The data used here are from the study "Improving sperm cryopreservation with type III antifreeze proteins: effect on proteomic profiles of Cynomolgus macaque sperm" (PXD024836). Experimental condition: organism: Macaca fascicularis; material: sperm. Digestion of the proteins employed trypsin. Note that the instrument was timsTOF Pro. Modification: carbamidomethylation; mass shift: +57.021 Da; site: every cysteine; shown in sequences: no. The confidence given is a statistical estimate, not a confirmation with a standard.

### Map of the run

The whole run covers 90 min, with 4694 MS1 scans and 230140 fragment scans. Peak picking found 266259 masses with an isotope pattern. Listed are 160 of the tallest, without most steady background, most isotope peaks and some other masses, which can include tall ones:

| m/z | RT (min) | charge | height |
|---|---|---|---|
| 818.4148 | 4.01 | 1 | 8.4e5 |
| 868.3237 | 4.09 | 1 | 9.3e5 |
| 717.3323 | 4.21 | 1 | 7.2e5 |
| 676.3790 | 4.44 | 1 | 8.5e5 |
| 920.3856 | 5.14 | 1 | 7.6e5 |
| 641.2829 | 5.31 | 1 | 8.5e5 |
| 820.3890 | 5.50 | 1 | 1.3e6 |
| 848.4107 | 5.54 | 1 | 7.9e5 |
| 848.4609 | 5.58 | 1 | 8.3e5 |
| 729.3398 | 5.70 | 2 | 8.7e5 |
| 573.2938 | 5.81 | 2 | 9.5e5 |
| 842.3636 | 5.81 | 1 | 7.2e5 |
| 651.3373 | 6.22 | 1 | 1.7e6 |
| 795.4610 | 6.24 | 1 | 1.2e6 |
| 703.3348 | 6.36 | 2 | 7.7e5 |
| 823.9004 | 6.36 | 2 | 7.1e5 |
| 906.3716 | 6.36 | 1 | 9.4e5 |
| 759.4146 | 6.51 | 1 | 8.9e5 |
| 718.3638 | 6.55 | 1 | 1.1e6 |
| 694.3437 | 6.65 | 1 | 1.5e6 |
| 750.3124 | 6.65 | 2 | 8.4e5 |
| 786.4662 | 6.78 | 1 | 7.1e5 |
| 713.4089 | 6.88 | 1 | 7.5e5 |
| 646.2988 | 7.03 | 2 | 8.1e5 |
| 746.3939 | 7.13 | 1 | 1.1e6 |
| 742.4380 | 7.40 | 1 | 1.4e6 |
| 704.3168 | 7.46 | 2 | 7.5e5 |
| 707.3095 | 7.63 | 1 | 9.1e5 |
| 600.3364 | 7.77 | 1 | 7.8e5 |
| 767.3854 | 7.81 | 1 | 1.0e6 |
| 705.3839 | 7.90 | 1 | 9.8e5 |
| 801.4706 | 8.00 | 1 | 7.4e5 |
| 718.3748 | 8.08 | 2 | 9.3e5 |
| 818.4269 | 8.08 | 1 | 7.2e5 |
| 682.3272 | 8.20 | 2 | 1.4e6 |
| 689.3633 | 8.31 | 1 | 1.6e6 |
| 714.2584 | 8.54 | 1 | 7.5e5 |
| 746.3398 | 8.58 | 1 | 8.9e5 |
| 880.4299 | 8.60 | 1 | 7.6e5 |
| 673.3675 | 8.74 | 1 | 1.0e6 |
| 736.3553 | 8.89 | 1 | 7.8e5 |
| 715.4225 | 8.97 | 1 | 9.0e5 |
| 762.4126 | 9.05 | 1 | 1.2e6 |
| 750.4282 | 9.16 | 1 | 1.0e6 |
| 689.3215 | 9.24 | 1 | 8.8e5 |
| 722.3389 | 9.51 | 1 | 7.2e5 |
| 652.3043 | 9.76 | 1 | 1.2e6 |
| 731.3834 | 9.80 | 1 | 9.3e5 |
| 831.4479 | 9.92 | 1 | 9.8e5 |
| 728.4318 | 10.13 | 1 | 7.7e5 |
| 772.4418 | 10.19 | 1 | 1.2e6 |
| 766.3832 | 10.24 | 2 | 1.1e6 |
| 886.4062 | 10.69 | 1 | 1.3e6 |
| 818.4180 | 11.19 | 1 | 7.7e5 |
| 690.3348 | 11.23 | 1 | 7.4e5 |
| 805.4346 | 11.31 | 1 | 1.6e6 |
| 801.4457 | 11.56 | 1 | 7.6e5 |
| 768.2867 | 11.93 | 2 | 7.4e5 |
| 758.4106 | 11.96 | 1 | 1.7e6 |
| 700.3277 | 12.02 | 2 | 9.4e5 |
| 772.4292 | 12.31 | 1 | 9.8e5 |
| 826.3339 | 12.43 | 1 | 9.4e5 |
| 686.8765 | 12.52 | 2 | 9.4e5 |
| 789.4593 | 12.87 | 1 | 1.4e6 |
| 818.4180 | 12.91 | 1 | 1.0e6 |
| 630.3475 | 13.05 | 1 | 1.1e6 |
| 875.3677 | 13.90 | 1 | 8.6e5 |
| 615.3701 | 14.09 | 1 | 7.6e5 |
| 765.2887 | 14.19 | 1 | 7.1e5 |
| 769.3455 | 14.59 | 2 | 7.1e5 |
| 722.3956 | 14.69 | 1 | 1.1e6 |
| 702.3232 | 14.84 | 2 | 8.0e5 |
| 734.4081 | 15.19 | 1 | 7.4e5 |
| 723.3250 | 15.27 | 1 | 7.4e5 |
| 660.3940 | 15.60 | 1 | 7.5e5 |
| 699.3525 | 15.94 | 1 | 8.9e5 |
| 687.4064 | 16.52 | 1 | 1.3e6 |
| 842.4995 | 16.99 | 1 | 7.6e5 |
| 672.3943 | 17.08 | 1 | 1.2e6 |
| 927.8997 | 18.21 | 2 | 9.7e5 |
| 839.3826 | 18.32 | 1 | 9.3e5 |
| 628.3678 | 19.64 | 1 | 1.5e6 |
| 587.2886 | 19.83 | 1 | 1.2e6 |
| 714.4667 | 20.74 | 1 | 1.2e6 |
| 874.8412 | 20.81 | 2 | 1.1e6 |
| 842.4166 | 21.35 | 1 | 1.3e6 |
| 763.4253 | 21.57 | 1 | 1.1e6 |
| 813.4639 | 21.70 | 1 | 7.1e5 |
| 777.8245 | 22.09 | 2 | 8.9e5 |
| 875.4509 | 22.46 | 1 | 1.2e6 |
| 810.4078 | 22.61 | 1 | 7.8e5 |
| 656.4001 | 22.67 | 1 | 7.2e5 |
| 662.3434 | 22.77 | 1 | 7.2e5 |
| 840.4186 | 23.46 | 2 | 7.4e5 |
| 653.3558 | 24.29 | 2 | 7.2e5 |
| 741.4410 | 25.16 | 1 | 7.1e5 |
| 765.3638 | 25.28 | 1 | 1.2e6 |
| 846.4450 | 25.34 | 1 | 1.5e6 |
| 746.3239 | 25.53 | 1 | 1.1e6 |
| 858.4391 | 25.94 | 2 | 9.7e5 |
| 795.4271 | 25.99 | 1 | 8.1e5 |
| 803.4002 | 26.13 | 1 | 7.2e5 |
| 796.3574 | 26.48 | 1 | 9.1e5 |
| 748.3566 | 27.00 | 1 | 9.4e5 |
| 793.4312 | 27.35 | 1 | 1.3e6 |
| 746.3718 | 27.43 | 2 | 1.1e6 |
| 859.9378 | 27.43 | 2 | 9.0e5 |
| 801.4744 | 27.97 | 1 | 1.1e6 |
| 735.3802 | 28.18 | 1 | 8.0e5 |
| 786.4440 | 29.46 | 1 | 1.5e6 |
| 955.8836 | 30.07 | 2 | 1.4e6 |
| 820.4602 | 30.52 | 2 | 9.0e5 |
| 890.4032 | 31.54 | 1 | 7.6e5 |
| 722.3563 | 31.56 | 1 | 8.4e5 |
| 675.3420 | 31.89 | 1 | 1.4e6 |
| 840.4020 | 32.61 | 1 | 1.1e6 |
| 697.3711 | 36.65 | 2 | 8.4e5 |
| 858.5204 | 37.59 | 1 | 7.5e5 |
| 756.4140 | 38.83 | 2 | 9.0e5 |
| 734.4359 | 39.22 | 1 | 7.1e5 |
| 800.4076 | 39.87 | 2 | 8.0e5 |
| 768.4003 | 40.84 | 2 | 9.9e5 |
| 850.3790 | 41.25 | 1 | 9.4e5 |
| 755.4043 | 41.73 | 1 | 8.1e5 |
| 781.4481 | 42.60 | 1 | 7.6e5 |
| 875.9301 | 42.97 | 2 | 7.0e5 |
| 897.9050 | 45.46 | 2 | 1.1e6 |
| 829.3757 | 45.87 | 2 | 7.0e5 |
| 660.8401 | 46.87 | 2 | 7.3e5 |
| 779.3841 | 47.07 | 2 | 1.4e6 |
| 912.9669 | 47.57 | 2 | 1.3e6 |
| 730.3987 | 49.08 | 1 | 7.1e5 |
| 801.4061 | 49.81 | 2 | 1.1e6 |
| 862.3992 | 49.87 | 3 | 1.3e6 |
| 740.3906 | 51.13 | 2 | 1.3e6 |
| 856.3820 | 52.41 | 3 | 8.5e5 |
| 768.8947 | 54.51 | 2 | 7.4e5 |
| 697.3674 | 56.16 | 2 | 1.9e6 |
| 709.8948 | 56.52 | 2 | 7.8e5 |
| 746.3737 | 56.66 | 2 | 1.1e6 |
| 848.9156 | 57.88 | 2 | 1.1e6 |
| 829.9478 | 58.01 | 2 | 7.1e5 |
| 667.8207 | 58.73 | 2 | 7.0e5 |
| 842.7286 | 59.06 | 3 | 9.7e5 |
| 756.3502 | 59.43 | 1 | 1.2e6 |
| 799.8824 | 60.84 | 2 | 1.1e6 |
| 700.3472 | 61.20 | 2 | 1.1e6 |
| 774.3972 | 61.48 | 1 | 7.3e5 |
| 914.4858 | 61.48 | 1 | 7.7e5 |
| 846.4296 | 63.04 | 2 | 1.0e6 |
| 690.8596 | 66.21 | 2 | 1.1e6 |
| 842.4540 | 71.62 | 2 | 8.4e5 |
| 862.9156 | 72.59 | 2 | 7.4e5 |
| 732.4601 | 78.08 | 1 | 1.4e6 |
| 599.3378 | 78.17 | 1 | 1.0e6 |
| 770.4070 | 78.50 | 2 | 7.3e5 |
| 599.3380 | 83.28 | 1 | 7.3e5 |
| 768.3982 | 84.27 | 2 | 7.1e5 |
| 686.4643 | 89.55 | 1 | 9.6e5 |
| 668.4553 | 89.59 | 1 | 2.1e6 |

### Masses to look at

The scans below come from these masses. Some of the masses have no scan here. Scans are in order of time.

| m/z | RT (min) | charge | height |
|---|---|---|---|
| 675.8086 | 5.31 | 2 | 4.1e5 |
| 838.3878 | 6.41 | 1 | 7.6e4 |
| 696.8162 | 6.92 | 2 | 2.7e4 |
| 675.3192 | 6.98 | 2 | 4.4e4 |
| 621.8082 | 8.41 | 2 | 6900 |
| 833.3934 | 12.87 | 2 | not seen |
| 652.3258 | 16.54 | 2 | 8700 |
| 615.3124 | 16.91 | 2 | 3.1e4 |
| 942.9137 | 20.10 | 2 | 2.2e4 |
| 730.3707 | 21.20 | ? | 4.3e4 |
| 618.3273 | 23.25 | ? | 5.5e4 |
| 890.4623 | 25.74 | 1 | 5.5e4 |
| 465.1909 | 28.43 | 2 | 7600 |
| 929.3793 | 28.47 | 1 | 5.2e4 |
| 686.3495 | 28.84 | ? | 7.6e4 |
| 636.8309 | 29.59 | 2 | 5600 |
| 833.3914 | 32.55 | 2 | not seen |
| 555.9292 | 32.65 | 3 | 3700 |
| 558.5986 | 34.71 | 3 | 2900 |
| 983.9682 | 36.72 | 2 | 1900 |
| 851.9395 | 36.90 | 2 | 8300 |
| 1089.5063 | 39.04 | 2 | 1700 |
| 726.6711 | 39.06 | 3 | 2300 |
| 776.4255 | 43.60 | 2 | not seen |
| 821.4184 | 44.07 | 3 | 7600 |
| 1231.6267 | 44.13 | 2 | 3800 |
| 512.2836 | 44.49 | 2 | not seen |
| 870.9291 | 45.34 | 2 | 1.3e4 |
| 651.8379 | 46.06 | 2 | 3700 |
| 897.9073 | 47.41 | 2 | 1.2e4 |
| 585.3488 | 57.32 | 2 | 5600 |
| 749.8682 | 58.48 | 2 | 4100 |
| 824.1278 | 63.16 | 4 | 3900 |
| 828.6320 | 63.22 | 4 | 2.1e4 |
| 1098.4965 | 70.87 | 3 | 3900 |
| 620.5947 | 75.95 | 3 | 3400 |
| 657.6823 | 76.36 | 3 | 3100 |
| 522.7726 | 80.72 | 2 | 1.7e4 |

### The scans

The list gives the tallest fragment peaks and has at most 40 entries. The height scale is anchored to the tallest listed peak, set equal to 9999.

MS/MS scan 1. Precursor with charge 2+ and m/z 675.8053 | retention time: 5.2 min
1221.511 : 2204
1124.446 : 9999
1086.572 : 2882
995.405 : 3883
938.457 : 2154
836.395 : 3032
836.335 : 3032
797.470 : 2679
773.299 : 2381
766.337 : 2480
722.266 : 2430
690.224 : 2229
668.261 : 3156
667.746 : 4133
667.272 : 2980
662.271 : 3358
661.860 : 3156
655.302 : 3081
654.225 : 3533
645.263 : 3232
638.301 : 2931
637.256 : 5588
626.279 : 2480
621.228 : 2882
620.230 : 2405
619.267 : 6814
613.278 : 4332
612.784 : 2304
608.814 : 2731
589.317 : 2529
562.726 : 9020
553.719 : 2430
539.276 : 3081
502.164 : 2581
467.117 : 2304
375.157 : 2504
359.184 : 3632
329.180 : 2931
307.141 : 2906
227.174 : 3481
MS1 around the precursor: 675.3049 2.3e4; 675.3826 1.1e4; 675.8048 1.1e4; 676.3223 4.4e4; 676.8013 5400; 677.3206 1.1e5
Call: LIEDDKNSQ(+0.98)CK
How sure: 0.70
Competing matches: LIEDDKN(+0.98)SQCK - 0.30
Positional isomers that this scan does not fully resolve.
Assignments, taking the likeliest candidate: b2 = 227.174; y2 = 307.141; y9-H2O++ = 553.719; y9++ = 562.726; y10++ = 619.267; y5-NH3 = 620.230; y5 = 637.256; y8 = 995.405; y9 = 1124.446

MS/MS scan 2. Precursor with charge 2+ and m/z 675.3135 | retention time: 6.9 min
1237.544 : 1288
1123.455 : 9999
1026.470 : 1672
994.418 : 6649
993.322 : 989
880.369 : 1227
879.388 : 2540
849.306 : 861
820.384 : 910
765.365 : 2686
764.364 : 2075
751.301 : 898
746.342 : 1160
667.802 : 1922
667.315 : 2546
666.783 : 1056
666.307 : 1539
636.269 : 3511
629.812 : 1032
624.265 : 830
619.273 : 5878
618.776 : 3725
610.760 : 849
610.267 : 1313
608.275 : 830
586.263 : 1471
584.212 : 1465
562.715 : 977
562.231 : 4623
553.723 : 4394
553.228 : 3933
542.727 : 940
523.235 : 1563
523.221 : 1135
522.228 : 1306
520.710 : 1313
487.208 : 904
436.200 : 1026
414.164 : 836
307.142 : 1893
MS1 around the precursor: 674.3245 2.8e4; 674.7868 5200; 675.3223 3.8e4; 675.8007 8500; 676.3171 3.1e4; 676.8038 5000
Call: LIEDDKNSQCK
How sure: 0.99
Assignments: y2 = 307.142; y4 = 522.228; y9-H2O++ = 553.228; y9-NH3++ = 553.723; y9++ = 562.231; b5 = 586.263; y10++ = 618.776; y5 = 636.269; precursor-H2O++ = 666.307; y6 = 764.364; y7 = 879.388; y8 = 994.418; b9-NH3 = 1026.470; y9 = 1123.455

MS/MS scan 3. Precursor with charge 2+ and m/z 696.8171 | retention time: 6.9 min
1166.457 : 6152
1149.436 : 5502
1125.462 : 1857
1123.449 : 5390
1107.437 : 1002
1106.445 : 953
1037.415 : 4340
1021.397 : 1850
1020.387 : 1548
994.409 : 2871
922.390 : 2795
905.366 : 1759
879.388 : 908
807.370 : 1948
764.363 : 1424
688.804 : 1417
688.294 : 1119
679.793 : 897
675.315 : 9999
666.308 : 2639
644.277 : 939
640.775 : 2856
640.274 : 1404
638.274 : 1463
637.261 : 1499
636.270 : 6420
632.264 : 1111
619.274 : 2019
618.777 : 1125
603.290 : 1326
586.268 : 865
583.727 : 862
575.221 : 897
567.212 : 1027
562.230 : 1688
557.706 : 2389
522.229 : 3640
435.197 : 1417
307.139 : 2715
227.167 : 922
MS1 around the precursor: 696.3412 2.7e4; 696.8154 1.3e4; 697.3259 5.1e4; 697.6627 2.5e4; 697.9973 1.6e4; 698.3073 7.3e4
Compared with scan 2, this peptide measures about 43.01 Da heavier. Shared peaks include that scan's b5, y2, y4 and y5. Shifted by that mass, divided by the ion's charge: that scan's y6 to 807.370, y7 to 922.390, y8 to 1037.415, y9 to 1166.457, y9++ to 583.727.
Call: LIEDDK(+43.01)NSQCK
How sure: 0.90
Assignments: y2 = 307.139; y3 = 435.197; y4 = 522.229; y9-NH3++ = 575.221; y9++ = 583.727; b5 = 586.268; y5 = 636.270; y10++ = 640.274; precursor-NH3++ = 688.294; y6 = 807.370; y7-NH3 = 905.366; y7 = 922.390; y8-NH3 = 1020.387; y8-NH3 isotope = 1021.397; y8 = 1037.415; y9-NH3 = 1149.436; y9 = 1166.457

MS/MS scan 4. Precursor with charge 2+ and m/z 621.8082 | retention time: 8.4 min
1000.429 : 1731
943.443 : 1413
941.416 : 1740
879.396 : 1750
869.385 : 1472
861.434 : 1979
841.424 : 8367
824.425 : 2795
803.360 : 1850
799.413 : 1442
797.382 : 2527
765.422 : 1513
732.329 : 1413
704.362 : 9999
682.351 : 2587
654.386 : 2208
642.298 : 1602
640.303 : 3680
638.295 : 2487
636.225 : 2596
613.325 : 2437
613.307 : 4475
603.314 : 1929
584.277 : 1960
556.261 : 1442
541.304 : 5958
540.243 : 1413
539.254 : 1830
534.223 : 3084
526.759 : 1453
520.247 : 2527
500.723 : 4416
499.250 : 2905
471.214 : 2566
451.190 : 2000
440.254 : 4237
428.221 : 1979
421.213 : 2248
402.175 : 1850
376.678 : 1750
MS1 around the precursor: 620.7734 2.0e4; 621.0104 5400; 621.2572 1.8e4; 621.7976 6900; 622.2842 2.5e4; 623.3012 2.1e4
Call: SSNIHTYHVGK
How sure: 0.99
Assignments: int(HTY) = 402.175; y7++ = 421.213; y4 = 440.254; b9++ = 520.247; b5 = 539.254; b10-NH3++ = 540.243; y5 = 603.314; precursor-NH3++ = 613.307; b6 = 640.303; y6 = 704.362; b7 = 803.360; y7 = 841.424

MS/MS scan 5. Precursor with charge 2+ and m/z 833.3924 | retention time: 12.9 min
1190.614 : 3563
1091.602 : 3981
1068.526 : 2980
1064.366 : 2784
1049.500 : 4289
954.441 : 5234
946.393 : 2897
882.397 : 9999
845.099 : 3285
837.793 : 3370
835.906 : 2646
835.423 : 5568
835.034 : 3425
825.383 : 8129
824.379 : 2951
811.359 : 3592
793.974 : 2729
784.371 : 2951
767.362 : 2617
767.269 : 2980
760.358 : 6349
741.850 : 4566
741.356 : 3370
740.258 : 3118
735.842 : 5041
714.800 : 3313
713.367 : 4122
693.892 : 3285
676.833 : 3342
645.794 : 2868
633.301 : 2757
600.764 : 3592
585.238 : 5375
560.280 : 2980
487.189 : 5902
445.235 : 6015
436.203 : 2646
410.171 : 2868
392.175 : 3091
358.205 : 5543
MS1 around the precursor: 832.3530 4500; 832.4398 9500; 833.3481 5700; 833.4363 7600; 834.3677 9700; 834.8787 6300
Call: TPCQLLADHANSPNK
How sure: 0.50
Competing matches: another sequence or form - 0.50
Assignments: y3 = 358.205; int(HANS) = 410.171; y4 = 445.235; b4 = 487.189; b12-H2O++ = 645.794; b6 = 713.367; b14++ = 760.358; b7-NH3 = 767.362; precursor-H2O++ = 824.379; y8 = 882.397; y10-NH3 = 1049.500

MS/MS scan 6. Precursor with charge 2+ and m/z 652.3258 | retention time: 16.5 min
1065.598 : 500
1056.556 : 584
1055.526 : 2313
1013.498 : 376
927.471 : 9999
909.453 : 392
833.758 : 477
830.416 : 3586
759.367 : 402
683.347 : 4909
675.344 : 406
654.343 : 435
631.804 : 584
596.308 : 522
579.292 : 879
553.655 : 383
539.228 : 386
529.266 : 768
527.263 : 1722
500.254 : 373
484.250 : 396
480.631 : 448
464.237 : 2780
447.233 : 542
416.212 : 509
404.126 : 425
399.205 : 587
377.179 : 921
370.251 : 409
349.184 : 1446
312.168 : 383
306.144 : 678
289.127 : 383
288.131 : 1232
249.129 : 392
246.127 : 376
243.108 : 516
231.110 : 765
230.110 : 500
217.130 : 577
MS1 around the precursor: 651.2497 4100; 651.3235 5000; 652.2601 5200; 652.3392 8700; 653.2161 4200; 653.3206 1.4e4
Call: FTGAPFGVQSHR
How sure: 0.99
Assignments: int(TGA) = 230.110; b2-H2O = 231.110; b3-H2O = 288.131; b3 = 306.144; a4 = 349.184; b4 = 377.179; y3 = 399.205; y8++ = 464.237; y4 = 527.263; y6 = 683.347; b8-H2O = 759.367; y7 = 830.416; y8-H2O = 909.453; y8 = 927.471; y10 = 1055.526

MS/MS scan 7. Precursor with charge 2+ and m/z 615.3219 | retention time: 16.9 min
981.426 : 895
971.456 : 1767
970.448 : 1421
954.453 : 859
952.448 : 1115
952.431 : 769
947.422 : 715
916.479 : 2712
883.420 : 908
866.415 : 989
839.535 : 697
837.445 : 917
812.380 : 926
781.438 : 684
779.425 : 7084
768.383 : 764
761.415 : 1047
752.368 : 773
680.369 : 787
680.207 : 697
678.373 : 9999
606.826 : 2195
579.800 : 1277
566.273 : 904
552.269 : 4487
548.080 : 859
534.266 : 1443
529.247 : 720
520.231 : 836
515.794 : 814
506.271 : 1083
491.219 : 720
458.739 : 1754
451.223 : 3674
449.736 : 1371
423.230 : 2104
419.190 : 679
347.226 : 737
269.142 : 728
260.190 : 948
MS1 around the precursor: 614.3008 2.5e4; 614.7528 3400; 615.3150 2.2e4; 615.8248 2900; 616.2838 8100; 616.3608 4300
Call: AEIHTPYASLK
How sure: 0.99
Assignments: y2 = 260.190; y3 = 347.226; a4 = 423.230; y8-H2O++ = 449.736; b4 = 451.223; y8++ = 458.739; y9-H2O++ = 506.271; b5-H2O = 534.266; b5 = 552.269; y10++ = 579.800; y6 = 678.373; y7-H2O = 761.415; y7 = 779.425; b7 = 812.380; b8 = 883.420; y8 = 916.479; b9-H2O = 952.448; b9 = 970.448

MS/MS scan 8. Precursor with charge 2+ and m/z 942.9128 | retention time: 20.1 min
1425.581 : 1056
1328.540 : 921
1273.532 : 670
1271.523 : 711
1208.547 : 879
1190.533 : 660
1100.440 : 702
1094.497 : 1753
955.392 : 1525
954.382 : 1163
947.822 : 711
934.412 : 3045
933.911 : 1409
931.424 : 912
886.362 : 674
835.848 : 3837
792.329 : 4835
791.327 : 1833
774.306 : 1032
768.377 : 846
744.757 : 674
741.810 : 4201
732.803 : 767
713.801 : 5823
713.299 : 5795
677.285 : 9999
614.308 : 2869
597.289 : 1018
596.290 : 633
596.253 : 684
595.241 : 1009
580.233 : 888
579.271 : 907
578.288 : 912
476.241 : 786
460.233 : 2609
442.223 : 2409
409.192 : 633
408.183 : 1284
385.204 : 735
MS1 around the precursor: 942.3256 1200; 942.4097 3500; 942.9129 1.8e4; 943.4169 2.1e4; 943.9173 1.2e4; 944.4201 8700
Call: LTSTGPGPGYYNPGDCTK
How sure: 0.99
Assignments: b4-H2O = 385.204; y3 = 408.183; b5-H2O = 442.223; b5 = 460.233; y5 = 580.233; int(PGYYN) = 595.241; b7-H2O = 596.290; b7 = 614.308; y6 = 677.285; y13++ = 713.299; y13++ isotope = 713.801; y14-H2O++ = 732.803; y14++ = 741.810; b9 = 768.377; y7-NH3 = 774.306; y7 = 791.327; y15++ = 792.329; y16++ = 835.848; y17++ = 886.362; b10 = 931.424; precursor-H2O++ = 933.911; precursor-NH3++ = 934.412; y8 = 954.382; b11 = 1094.497; b12-H2O = 1190.533; b12 = 1208.547; y11 = 1271.523; y12 = 1328.540; y13 = 1425.581

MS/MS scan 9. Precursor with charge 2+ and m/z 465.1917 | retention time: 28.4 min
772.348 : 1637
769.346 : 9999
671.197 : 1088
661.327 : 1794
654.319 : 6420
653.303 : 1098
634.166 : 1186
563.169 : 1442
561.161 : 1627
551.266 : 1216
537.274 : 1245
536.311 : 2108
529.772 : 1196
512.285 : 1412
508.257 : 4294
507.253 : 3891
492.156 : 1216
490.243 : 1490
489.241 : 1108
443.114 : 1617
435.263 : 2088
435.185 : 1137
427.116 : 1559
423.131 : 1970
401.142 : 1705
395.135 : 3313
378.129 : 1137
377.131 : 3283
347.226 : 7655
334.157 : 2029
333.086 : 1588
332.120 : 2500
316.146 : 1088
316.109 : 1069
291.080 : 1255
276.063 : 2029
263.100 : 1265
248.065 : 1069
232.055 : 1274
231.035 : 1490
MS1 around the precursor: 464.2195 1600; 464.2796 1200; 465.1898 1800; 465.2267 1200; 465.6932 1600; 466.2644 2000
Call: CDFCSLK
How sure: 0.90
Assignments: a2 = 248.065; int(DF) = 263.100; b2 = 276.063; y3 = 347.226; a3 = 395.135; b3 = 423.131; y4-H2O = 489.241; y4 = 507.253; y5 = 654.319; y6 = 769.346

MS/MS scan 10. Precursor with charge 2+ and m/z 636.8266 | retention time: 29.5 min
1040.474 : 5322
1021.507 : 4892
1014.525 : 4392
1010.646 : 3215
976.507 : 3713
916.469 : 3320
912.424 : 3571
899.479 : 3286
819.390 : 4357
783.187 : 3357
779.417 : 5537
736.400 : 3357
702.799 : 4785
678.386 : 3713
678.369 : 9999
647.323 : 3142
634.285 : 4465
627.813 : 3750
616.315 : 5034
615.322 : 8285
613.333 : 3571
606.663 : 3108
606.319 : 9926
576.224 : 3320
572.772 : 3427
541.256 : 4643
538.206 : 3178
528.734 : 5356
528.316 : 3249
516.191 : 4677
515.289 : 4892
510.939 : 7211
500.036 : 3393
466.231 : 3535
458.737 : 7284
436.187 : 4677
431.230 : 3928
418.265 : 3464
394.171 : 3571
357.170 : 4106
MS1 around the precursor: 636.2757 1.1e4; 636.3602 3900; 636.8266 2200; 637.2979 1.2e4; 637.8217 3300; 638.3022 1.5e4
Call: (+43.01)-AEIHTPYASLK
How sure: 0.35
Competing matches: another sequence or form - 0.65
Assignments: b3 = 357.170; y4 = 418.265; y9++ = 515.289; y6 = 678.386; y7 = 779.417; y8-NH3 = 899.479

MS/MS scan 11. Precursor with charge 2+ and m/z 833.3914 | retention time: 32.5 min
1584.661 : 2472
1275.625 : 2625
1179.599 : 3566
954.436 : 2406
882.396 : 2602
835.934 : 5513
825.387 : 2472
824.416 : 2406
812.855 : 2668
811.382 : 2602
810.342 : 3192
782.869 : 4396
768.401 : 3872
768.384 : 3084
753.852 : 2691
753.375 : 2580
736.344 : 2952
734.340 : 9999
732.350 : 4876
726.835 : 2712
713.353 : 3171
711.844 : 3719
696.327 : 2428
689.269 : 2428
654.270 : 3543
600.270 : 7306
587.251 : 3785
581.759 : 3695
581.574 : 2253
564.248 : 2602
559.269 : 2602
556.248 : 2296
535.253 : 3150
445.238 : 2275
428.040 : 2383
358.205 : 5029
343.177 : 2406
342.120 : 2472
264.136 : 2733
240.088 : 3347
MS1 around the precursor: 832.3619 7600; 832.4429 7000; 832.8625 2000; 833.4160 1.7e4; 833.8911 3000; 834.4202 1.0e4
Call: TPCQLLADHANSPNK
How sure: 0.99
Assignments: y3 = 358.205; y4 = 445.238; y5 = 559.269; b5 = 600.270; b6-NH3 = 696.327; b6 = 713.353; y13++ = 734.340; y14++ = 782.869; y8 = 882.396; y11 = 1179.599

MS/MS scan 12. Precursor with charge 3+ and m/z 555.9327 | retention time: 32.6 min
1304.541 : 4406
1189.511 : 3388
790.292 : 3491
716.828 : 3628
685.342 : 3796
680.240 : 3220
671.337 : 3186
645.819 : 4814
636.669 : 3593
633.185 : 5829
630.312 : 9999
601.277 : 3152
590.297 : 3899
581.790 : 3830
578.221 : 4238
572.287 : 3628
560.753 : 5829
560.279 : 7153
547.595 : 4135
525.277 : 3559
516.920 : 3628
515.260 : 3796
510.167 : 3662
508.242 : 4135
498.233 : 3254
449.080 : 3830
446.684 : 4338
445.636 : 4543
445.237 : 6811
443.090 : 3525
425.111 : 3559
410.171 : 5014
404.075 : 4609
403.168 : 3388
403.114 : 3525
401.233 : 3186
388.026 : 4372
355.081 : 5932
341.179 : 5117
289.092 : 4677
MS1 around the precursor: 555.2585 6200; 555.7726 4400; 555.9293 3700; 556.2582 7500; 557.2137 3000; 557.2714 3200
Call: TPCQLLADHANSPNK
How sure: 0.45
Competing matches: another sequence or form - 0.55
Assignments: y3-NH3 = 341.179; y4 = 445.237; y11-NH3++ = 581.790; y6 = 630.312; y12-NH3++ = 645.819

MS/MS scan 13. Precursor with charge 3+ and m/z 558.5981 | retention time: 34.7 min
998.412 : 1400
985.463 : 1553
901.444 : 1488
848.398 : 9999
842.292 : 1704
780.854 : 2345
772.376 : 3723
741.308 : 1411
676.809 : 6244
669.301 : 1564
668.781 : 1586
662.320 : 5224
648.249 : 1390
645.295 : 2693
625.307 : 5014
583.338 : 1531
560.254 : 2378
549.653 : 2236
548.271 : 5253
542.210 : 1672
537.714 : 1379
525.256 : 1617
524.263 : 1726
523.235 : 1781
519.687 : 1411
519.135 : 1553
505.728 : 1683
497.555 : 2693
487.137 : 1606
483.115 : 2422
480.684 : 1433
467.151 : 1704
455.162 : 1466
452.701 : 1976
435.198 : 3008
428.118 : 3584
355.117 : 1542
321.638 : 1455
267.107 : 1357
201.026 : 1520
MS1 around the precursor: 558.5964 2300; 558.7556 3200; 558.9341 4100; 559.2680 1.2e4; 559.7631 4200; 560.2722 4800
Call: IAHFGYHWNLMER
How sure: 0.99
Assignments: y3 = 435.198; y4 = 548.271; y5-NH3 = 645.295; y5 = 662.320; y10++ = 676.809; y12++ = 780.854; y6 = 848.398; y7 = 985.463

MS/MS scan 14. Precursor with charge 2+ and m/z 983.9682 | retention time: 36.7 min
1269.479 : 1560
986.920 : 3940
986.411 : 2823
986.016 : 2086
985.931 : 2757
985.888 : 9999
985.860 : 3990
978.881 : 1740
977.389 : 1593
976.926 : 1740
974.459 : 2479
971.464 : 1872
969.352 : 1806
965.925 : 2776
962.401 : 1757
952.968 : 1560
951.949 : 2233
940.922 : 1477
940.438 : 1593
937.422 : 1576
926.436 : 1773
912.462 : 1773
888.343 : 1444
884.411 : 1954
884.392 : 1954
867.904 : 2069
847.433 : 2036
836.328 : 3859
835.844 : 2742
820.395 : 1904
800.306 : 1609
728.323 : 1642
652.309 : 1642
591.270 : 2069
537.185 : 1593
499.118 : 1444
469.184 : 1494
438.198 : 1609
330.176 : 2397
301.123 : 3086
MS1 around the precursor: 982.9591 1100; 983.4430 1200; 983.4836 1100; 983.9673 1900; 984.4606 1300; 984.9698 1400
Call: PETNQWTLIAPM(+15.99)HEQR
How sure: 0.40
Competing matches: another sequence or form - 0.60
Assignments: y13++ = 820.395; y7 = 884.411; y15-H2O++ = 926.436

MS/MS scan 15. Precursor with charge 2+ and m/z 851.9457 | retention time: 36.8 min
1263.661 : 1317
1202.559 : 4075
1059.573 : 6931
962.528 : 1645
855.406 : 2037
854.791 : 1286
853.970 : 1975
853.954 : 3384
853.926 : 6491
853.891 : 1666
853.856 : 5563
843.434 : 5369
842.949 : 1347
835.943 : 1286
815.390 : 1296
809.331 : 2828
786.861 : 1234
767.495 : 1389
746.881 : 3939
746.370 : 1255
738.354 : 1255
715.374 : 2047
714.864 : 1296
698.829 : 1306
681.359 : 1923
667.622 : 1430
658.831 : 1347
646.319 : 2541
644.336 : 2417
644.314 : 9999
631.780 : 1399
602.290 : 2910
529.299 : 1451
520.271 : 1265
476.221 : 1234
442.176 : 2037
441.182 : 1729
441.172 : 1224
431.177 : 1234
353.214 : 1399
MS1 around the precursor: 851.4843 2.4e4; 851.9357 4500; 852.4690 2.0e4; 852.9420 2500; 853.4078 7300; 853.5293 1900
Call: KLEASDPNAFELIQK
How sure: 0.90
Assignments: b3-H2O = 353.214; b5 = 529.299; b6 = 644.314; b13++ = 714.864; precursor-H2O++ = 842.949; precursor-NH3++ = 843.434; b8 = 855.406; y8 = 962.528; y9 = 1059.573; b11 = 1202.559

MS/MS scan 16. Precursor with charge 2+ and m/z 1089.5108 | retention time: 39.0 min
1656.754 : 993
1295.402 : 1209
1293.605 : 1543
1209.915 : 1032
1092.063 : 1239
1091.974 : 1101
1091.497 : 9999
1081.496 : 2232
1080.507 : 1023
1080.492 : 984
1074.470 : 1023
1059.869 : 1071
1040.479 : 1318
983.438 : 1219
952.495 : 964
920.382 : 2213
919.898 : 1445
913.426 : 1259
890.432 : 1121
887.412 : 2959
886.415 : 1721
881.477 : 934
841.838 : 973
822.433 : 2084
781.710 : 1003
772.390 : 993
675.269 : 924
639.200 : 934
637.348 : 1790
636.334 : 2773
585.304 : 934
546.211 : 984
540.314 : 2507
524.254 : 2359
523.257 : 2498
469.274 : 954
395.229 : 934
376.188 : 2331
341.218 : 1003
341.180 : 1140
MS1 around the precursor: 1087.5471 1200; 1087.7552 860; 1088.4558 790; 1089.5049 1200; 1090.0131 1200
Call: VLQAQGSSDPEDESVLFSNR
How sure: 0.90
Assignments: b3 = 341.218; y3 = 376.188; b4-NH3 = 395.229; y4 = 523.257; b5 = 540.314; y5 = 636.334; y7 = 822.433; b9 = 886.415; y18++ = 983.438; precursor-H2O++ = 1080.507

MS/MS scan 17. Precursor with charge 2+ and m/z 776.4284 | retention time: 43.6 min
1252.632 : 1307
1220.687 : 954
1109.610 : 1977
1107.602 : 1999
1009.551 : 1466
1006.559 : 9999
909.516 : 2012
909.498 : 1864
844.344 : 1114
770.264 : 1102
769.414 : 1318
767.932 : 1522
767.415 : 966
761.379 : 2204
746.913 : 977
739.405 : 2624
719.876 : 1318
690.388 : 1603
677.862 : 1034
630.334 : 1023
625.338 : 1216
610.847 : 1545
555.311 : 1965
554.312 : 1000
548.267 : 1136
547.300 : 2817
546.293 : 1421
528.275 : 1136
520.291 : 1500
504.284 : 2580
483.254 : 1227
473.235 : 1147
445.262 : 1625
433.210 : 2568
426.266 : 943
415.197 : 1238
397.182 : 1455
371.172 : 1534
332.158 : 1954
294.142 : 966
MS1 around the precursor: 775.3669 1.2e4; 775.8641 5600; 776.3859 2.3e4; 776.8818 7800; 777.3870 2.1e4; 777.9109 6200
Call: LSMLTPGIHLQDVK
How sure: 0.90
Assignments: b3 = 332.158; int(SMLT) = 433.210; b5-H2O = 528.275; b5 = 546.293; y10++ = 554.312; y11++ = 610.847; b6-H2O = 625.338; y13++ = 719.876; y6 = 739.405; precursor-H2O++ = 767.415; y8 = 909.516; y9 = 1006.559; y10 = 1107.602; y11 = 1220.687

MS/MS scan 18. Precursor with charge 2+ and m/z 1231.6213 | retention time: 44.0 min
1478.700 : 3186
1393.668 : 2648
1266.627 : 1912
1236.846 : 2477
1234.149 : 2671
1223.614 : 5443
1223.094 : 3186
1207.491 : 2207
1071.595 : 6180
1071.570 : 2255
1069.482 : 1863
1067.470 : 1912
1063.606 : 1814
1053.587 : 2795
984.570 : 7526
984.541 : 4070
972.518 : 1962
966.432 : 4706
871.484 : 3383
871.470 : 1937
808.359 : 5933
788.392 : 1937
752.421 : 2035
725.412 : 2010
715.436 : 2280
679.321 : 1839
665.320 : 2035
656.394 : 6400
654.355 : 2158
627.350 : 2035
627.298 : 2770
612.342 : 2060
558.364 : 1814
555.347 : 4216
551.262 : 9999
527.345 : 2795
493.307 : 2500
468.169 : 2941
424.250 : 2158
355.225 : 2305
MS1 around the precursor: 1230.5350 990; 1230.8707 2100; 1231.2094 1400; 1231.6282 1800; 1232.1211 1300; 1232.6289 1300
Call: IVTQLTSQISPLNTSAEQSDTTK
How sure: 0.90
Assignments: b4-H2O = 424.250; y5 = 551.262; b5 = 555.347; b6 = 656.394; y6 = 679.321; b7-H2O = 725.412; y7 = 808.359; b8 = 871.484; y9 = 966.432; b9 = 984.570; b10-H2O = 1053.587; y10 = 1067.470; b10 = 1071.595; precursor-NH3++ = 1223.094; y14 = 1478.700

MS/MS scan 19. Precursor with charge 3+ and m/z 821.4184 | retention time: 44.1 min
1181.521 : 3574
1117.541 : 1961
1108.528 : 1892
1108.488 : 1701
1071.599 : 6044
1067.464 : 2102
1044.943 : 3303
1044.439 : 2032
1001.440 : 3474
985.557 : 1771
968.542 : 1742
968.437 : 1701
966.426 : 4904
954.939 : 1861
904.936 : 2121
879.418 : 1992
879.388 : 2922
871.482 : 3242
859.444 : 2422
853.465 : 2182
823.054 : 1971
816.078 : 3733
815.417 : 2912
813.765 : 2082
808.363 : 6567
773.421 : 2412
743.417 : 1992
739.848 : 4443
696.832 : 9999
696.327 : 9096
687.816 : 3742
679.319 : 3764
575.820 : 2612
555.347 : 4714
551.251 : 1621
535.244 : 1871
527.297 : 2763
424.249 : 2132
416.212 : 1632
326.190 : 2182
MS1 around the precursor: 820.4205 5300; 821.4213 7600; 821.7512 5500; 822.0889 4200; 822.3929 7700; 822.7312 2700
The same neutral mass as scan 18, in a different charge state and at about the same time. Recurring here: that scan's b5, b8, b10, y6, y7, y9 and y10.
Call: IVTQLTSQISPLNTSAEQSDTTK
How sure: 0.99
Assignments: int(SQIS) = 416.212; b4-H2O = 424.249; b5 = 555.347; y6 = 679.319; y13-NH3++ = 687.816; y13++ = 696.327; y13++ isotope = 696.832; y14++ = 739.848; b7 = 743.417; y7 = 808.363; precursor-H2O+++ = 815.417; b8-H2O = 853.465; b8 = 871.482; y8 = 879.388; y9 = 966.426; y10 = 1067.464; b10 = 1071.599; y11 = 1181.521

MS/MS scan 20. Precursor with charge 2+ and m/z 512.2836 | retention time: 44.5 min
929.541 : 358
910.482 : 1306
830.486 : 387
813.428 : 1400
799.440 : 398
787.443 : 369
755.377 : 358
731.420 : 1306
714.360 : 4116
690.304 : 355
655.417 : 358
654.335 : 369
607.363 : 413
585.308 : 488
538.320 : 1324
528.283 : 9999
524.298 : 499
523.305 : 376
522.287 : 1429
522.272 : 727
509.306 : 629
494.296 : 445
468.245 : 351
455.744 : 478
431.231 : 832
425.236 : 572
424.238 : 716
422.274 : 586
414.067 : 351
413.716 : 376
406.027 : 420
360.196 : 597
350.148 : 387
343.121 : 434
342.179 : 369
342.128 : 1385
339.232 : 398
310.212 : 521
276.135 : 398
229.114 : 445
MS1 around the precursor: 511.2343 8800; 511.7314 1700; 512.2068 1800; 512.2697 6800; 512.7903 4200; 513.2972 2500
Call: LPVWPAQGR
How sure: 0.99
Assignments: b3 = 310.212; y3 = 360.196; y4 = 431.231; y8++ = 455.744; y5 = 528.283; y6 = 714.360; y7 = 813.428; y8 = 910.482

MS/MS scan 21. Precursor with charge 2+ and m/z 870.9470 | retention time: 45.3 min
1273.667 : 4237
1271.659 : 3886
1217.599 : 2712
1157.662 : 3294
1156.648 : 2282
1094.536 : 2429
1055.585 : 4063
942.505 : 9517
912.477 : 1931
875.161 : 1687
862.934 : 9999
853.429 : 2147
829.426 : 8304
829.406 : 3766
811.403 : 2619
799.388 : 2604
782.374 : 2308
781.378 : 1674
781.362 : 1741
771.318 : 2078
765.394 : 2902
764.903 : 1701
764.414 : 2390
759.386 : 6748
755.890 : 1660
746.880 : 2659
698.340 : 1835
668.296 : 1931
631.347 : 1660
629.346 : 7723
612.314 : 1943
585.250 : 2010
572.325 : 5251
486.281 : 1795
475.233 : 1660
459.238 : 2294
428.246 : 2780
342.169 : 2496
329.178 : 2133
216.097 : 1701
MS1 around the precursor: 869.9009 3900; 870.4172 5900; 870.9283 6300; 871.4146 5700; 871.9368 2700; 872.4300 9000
Call: GGVQQDTILAEGLHFR
How sure: 0.99
Assignments: b4 = 342.169; y3 = 459.238; y4 = 572.325; b6 = 585.250; y5-NH3 = 612.314; y5 = 629.346; b7-H2O = 668.296; y13-NH3++ = 755.890; b8-H2O = 781.378; b8-NH3 = 782.374; b8 = 799.388; y7-H2O = 811.403; y7 = 829.426; b9 = 912.477; y8 = 942.505; y9 = 1055.585; b11-H2O = 1094.536; y10 = 1156.648; y11 = 1271.659

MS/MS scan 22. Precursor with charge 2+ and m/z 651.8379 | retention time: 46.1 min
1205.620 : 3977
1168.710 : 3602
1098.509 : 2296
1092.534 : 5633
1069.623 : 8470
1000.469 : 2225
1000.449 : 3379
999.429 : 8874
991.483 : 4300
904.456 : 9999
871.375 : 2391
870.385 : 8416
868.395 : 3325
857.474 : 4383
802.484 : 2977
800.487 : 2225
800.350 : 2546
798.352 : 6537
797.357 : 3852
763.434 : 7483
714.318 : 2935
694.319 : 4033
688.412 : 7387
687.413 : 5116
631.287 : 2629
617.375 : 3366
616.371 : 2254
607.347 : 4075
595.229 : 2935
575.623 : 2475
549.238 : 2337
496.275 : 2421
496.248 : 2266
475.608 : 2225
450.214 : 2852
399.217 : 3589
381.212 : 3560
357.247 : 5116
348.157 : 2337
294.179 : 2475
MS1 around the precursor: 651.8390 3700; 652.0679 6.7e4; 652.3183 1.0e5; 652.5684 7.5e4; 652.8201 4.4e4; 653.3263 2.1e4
Call: PLTSPIEGMVMK
How sure: 0.99
Assignments: b3-H2O = 294.179; b4-H2O = 381.212; b4 = 399.217; y9++ = 496.248; b5 = 496.275; y6 = 694.319; y8 = 904.456; y9 = 991.483; y10 = 1092.534; y11 = 1205.620

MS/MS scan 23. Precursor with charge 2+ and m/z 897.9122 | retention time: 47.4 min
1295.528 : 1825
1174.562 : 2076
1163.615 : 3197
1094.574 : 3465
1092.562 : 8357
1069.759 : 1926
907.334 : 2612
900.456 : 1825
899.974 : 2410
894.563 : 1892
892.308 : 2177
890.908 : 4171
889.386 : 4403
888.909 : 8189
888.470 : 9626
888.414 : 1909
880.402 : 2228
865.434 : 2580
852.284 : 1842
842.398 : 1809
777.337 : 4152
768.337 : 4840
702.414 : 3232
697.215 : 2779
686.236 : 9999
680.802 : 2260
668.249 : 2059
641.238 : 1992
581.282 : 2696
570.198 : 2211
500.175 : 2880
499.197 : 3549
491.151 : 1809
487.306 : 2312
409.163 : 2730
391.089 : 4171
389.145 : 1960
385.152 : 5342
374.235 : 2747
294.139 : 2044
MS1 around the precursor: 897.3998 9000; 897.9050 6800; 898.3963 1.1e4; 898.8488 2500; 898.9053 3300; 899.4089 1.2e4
Call: QLCDN(+0.98)AGFDATNILNK
How sure: 0.85
Competing matches: another sequence or form - 0.15
Assignments: y3 = 374.235; b3-NH3 = 385.152; int(LCD) = 389.145; int(CDN(+0.98)) = 391.089; b4-H2O = 499.197; b4-NH3 = 500.175; b6-NH3 = 686.236; y6 = 702.414; y14-H2O++ = 768.337; y14++ = 777.337; y8 = 888.470; precursor-H2O++ = 888.909; precursor-NH3++ = 889.386; y10 = 1092.562; y11 = 1163.615

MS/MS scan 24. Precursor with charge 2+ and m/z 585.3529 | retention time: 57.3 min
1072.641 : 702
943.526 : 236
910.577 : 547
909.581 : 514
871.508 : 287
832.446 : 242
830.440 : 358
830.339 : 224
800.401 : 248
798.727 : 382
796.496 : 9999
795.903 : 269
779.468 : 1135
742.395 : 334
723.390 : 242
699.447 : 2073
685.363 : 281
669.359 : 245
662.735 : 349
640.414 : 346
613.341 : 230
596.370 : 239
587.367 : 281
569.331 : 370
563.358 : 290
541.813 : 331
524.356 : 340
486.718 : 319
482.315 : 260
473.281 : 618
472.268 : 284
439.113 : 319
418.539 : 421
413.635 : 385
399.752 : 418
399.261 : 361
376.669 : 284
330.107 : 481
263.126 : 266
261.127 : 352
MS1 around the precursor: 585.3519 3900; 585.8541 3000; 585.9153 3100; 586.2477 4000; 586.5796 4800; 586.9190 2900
Call: PYIPLIQGLR
How sure: 0.99
Assignments: b2 = 261.127; y4 = 473.281; y5-NH3 = 569.331; y6 = 699.447; y7-NH3 = 779.468; y7 = 796.496; y8 = 909.581; y8 isotope = 910.577; y9 = 1072.641

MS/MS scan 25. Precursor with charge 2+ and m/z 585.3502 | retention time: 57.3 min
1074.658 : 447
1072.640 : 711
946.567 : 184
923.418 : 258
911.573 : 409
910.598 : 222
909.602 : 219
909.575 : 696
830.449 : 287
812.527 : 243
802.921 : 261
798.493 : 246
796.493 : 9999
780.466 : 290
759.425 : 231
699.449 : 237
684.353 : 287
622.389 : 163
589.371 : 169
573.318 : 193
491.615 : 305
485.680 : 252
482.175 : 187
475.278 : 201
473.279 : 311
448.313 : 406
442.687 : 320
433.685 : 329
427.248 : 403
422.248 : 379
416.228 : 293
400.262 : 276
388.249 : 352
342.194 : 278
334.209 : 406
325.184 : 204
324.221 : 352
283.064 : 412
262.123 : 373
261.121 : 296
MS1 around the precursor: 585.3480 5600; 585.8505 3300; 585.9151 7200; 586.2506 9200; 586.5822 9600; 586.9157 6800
The same precursor as scan 24 and at about the same time. Shared peaks include that scan's b2, y4, y6, y7, y8 and y9.
Call: PYIPLIQGLR
How sure: 0.99
Assignments: b2 = 261.121; y4 = 473.279; int(PLIQGL) = 622.389; y6 = 699.449; y7 = 796.493; y8 = 909.575; y9 = 1072.640

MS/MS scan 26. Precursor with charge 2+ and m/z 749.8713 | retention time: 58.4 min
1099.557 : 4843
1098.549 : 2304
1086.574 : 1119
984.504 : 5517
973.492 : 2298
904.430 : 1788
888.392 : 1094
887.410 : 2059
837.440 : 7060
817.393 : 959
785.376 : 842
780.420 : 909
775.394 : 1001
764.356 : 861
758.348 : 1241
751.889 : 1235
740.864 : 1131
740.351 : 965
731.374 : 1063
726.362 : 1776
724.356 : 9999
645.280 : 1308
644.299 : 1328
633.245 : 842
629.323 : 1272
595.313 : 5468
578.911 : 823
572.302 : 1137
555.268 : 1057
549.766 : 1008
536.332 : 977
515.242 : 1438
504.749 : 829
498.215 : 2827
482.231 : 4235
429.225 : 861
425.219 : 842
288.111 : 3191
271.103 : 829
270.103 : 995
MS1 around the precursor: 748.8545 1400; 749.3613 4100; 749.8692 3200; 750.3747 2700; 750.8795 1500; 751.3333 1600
Call: GETLNFLEIGYSR
How sure: 0.99
Assignments: b3-H2O = 270.103; b3 = 288.111; y4 = 482.231; b5-NH3 = 498.215; b5 = 515.242; y5 = 595.313; b6-H2O = 644.299; b6-NH3 = 645.280; y6 = 724.356; precursor-H2O++ = 740.864; b7 = 775.394; y7 = 837.440; b8-NH3 = 887.410; b8 = 904.430; y8 = 984.504; y9 = 1098.549

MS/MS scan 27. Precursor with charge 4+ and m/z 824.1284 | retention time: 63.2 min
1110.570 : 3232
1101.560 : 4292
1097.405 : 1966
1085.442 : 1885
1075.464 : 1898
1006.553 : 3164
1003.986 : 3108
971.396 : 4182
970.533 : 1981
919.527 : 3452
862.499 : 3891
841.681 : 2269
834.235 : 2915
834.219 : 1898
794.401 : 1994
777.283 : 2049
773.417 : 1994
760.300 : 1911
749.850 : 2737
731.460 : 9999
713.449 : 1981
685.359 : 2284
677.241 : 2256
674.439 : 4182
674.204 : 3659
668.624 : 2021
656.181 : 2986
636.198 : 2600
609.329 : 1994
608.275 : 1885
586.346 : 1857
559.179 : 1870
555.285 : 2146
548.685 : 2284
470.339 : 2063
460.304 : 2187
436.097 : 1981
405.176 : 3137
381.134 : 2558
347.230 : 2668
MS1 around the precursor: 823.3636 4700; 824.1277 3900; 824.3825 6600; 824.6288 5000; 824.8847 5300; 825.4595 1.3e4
Call: (-18.01)-EAESCDCLQGFQLTHSLGGGTGSGMGTLLISK
How sure: 0.20
Competing matches: (-18.01)-EAESCDCLQGFQLTHSLGGGTGSGMGTLLLSK - 0.20; another sequence or form - 0.60
I/L variants: identical fragment masses.
Assignments, taking the likeliest candidate: y3 = 347.230; b4-H2O = 381.134; y4 = 460.304; b5 = 559.179; b6 = 674.204; y6 = 674.439; y7-H2O = 713.449; y7 = 731.460; b7 = 834.235; y8 = 862.499; y9 = 919.527; b17-NH3++ = 971.396; y10 = 1006.553; y23-NH3++ = 1101.560

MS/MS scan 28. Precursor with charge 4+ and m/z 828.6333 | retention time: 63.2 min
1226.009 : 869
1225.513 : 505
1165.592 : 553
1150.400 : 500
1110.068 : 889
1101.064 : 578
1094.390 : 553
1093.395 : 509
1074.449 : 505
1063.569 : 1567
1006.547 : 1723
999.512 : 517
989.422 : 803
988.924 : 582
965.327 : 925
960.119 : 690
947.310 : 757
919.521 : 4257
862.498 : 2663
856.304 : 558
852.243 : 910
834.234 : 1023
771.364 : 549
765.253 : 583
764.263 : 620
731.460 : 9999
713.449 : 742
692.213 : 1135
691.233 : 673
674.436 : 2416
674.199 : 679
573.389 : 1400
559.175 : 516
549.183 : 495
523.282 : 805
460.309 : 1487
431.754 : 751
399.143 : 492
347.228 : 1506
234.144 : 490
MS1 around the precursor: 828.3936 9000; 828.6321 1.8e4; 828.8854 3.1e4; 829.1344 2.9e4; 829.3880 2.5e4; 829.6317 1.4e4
Call: EAESCDCLQGFQLTHSLGGGTGSGMGTLLISK
How sure: 0.65
Competing matches: EAESCDCLQGFQLTHSLGGGTGSGMGTLLLSK - 0.30
I/L variants: identical fragment masses.
Assignments, taking the likeliest candidate: y2 = 234.144; y3 = 347.228; b4-H2O = 399.143; y8++ = 431.754; y4 = 460.309; y11-H2O++ = 523.282; b5-H2O = 559.175; y5 = 573.389; b6-H2O = 674.199; y6 = 674.436; b6 = 692.213; y7-H2O = 713.449; y7 = 731.460; b7-H2O = 834.234; b7 = 852.243; y8 = 862.498; y9 = 919.521; b8-H2O = 947.310; b8 = 965.327; b17++ = 988.924; b17++ isotope = 989.422; y21-NH3++ = 999.512; y10 = 1006.547; y11 = 1063.569; b20++ = 1074.449; b9 = 1093.395; b9 isotope = 1094.390; y23-H2O++ = 1101.064; y23++ = 1110.068; b10 = 1150.400; y24-NH3++ = 1165.592; b24++ = 1225.513; b24++ isotope = 1226.009

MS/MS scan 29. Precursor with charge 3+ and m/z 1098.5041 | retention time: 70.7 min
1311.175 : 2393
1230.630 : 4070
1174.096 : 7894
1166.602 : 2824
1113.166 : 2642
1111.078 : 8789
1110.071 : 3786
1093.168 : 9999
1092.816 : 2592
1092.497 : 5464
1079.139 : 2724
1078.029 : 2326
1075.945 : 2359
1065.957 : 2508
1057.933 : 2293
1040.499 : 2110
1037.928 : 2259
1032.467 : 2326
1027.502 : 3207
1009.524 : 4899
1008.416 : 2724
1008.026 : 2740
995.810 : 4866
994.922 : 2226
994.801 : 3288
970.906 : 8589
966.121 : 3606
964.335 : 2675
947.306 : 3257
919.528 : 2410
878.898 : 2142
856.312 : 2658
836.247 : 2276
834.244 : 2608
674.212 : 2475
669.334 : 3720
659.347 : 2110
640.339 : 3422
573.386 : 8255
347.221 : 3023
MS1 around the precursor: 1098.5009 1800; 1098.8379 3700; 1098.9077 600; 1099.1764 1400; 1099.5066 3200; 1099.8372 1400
Call: (-18.01)-EAESCDCLQGFQLTHSLGGGTGSGMGTLLISK
How sure: 0.20
Competing matches: (-18.01)-EAESCDCLQGFQLTHSLGGGTGSGMGTLLLSK - 0.20; another sequence or form - 0.60
I/L variants: identical fragment masses.
Assignments, taking the likeliest candidate: y3 = 347.221; y5 = 573.386; y15-H2O++ = 659.347; b6 = 674.212; b7 = 834.244; y9 = 919.528; b8 = 947.306; b17-H2O++ = 970.906; y29+++ = 994.801; y21++ = 1008.026; b18++ = 1008.416; precursor-H2O+++ = 1092.497; precursor-NH3+++ = 1092.816; y23++ = 1110.071; y24++ = 1174.096; y25++ = 1230.630

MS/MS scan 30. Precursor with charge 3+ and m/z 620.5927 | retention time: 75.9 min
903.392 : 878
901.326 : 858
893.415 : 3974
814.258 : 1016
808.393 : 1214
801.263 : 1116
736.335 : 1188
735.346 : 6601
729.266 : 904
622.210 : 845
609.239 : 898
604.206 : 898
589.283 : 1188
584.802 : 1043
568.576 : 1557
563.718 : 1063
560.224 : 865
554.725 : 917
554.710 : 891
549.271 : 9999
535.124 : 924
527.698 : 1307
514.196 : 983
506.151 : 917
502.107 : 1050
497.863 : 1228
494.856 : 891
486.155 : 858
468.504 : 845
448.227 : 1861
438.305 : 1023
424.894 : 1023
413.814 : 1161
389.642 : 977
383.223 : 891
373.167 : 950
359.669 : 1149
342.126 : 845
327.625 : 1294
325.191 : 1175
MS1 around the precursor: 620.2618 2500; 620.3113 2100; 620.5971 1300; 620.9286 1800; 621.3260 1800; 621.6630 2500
Call: no reliable match

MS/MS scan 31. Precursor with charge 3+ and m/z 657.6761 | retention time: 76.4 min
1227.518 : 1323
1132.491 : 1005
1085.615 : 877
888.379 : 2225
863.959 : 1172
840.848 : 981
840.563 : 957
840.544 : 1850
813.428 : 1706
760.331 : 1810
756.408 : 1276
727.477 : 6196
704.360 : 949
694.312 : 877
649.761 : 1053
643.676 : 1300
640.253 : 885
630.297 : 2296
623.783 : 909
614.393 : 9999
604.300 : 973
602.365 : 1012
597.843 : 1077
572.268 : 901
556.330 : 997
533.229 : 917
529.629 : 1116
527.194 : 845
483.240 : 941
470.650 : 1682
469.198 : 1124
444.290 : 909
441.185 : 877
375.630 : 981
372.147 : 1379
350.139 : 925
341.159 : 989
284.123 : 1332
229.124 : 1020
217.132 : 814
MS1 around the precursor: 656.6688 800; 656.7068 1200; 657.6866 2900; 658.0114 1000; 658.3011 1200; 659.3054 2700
Call: MITPEGMQDQLLGIVVAR
How sure: 0.99
Assignments: a2 = 217.132; y2-NH3 = 229.124; int(PEG) = 284.123; int(QDQ) = 372.147; y4 = 444.290; b5 = 572.268; y11-NH3++ = 597.843; y6 = 614.393; y7 = 727.477; y14-NH3++ = 756.408; b7 = 760.331; y15++ = 813.428; y8 = 840.563; y16++ = 863.959; b8 = 888.379; b11-NH3 = 1227.518

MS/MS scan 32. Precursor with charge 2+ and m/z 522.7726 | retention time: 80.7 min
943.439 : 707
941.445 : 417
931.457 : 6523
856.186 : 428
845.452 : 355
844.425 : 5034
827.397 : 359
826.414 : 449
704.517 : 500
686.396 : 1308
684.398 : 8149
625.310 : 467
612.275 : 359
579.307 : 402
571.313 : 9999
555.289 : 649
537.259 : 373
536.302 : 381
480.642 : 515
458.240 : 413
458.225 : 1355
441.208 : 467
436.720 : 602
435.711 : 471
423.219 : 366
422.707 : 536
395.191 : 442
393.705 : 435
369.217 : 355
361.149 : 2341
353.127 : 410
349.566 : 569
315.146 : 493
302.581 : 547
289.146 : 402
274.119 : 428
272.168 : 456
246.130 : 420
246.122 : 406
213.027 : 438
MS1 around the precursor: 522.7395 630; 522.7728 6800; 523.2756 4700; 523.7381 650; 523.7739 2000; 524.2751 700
Call: ICSLVIDS(-18.01)R
How sure: 0.45
Competing matches: ICSLVID(-18.01)SR - 0.40; another sequence or form - 0.15
Positional isomers that this scan does not fully resolve.
Assignments, taking the likeliest candidate: a2 = 246.122; b2 = 274.119; b3 = 361.149; b5-H2O = 555.289; y5 = 571.313; y6 = 684.398; y8 = 931.457

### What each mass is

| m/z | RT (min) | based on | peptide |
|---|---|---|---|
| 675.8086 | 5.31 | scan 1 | LIEDDKNSQ(+0.98)CK (site uncertain) |
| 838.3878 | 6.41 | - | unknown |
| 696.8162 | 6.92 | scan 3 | LIEDDK(+43.01)NSQCK |
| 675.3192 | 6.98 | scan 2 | LIEDDKNSQCK |
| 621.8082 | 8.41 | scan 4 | SSNIHTYHVGK |
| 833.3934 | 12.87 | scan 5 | TPCQLLADHANSPNK (only a guess) |
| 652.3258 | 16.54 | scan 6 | FTGAPFGVQSHR |
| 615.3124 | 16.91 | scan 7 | AEIHTPYASLK |
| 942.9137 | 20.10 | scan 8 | LTSTGPGPGYYNPGDCTK |
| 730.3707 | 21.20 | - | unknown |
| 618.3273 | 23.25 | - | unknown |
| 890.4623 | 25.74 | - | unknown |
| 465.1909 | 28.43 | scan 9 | CDFCSLK |
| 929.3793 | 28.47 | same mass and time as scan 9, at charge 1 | CDFCSLK |
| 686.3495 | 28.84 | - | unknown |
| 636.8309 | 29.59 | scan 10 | (+43.01)-AEIHTPYASLK (only a guess) |
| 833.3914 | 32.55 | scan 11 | TPCQLLADHANSPNK |
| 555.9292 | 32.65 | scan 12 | TPCQLLADHANSPNK (only a guess) |
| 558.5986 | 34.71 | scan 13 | IAHFGYHWNLMER |
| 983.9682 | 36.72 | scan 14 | PETNQWTLIAPM(+15.99)HEQR (only a guess) |
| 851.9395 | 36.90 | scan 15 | KLEASDPNAFELIQK |
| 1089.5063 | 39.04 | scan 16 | VLQAQGSSDPEDESVLFSNR |
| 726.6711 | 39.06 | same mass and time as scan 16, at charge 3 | VLQAQGSSDPEDESVLFSNR |
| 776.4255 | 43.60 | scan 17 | LSMLTPGIHLQDVK |
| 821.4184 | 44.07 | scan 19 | IVTQLTSQISPLNTSAEQSDTTK |
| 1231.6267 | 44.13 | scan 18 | IVTQLTSQISPLNTSAEQSDTTK |
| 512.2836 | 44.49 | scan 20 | LPVWPAQGR |
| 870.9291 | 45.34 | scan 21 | GGVQQDTILAEGLHFR |
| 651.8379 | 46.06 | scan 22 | PLTSPIEGMVMK |
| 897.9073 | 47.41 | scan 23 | QLCDN(+0.98)AGFDATNILNK |
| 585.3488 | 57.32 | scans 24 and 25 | PYIPLIQGLR |
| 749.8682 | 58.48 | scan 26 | GETLNFLEIGYSR |
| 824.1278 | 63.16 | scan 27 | (-18.01)-EAESCDCLQGFQLTHSLGGGTGSGMGTLLISK (only a guess) |
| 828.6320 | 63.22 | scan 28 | EAESCDCLQGFQLTHSLGGGTGSGMGTLLISK (I or L uncertain) |
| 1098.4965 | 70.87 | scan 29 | (-18.01)-EAESCDCLQGFQLTHSLGGGTGSGMGTLLISK (only a guess) |
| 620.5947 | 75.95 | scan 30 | unknown |
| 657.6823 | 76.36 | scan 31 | MITPEGMQDQLLGIVVAR |
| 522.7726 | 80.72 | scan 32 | ICSLVIDS(-18.01)R (site uncertain) |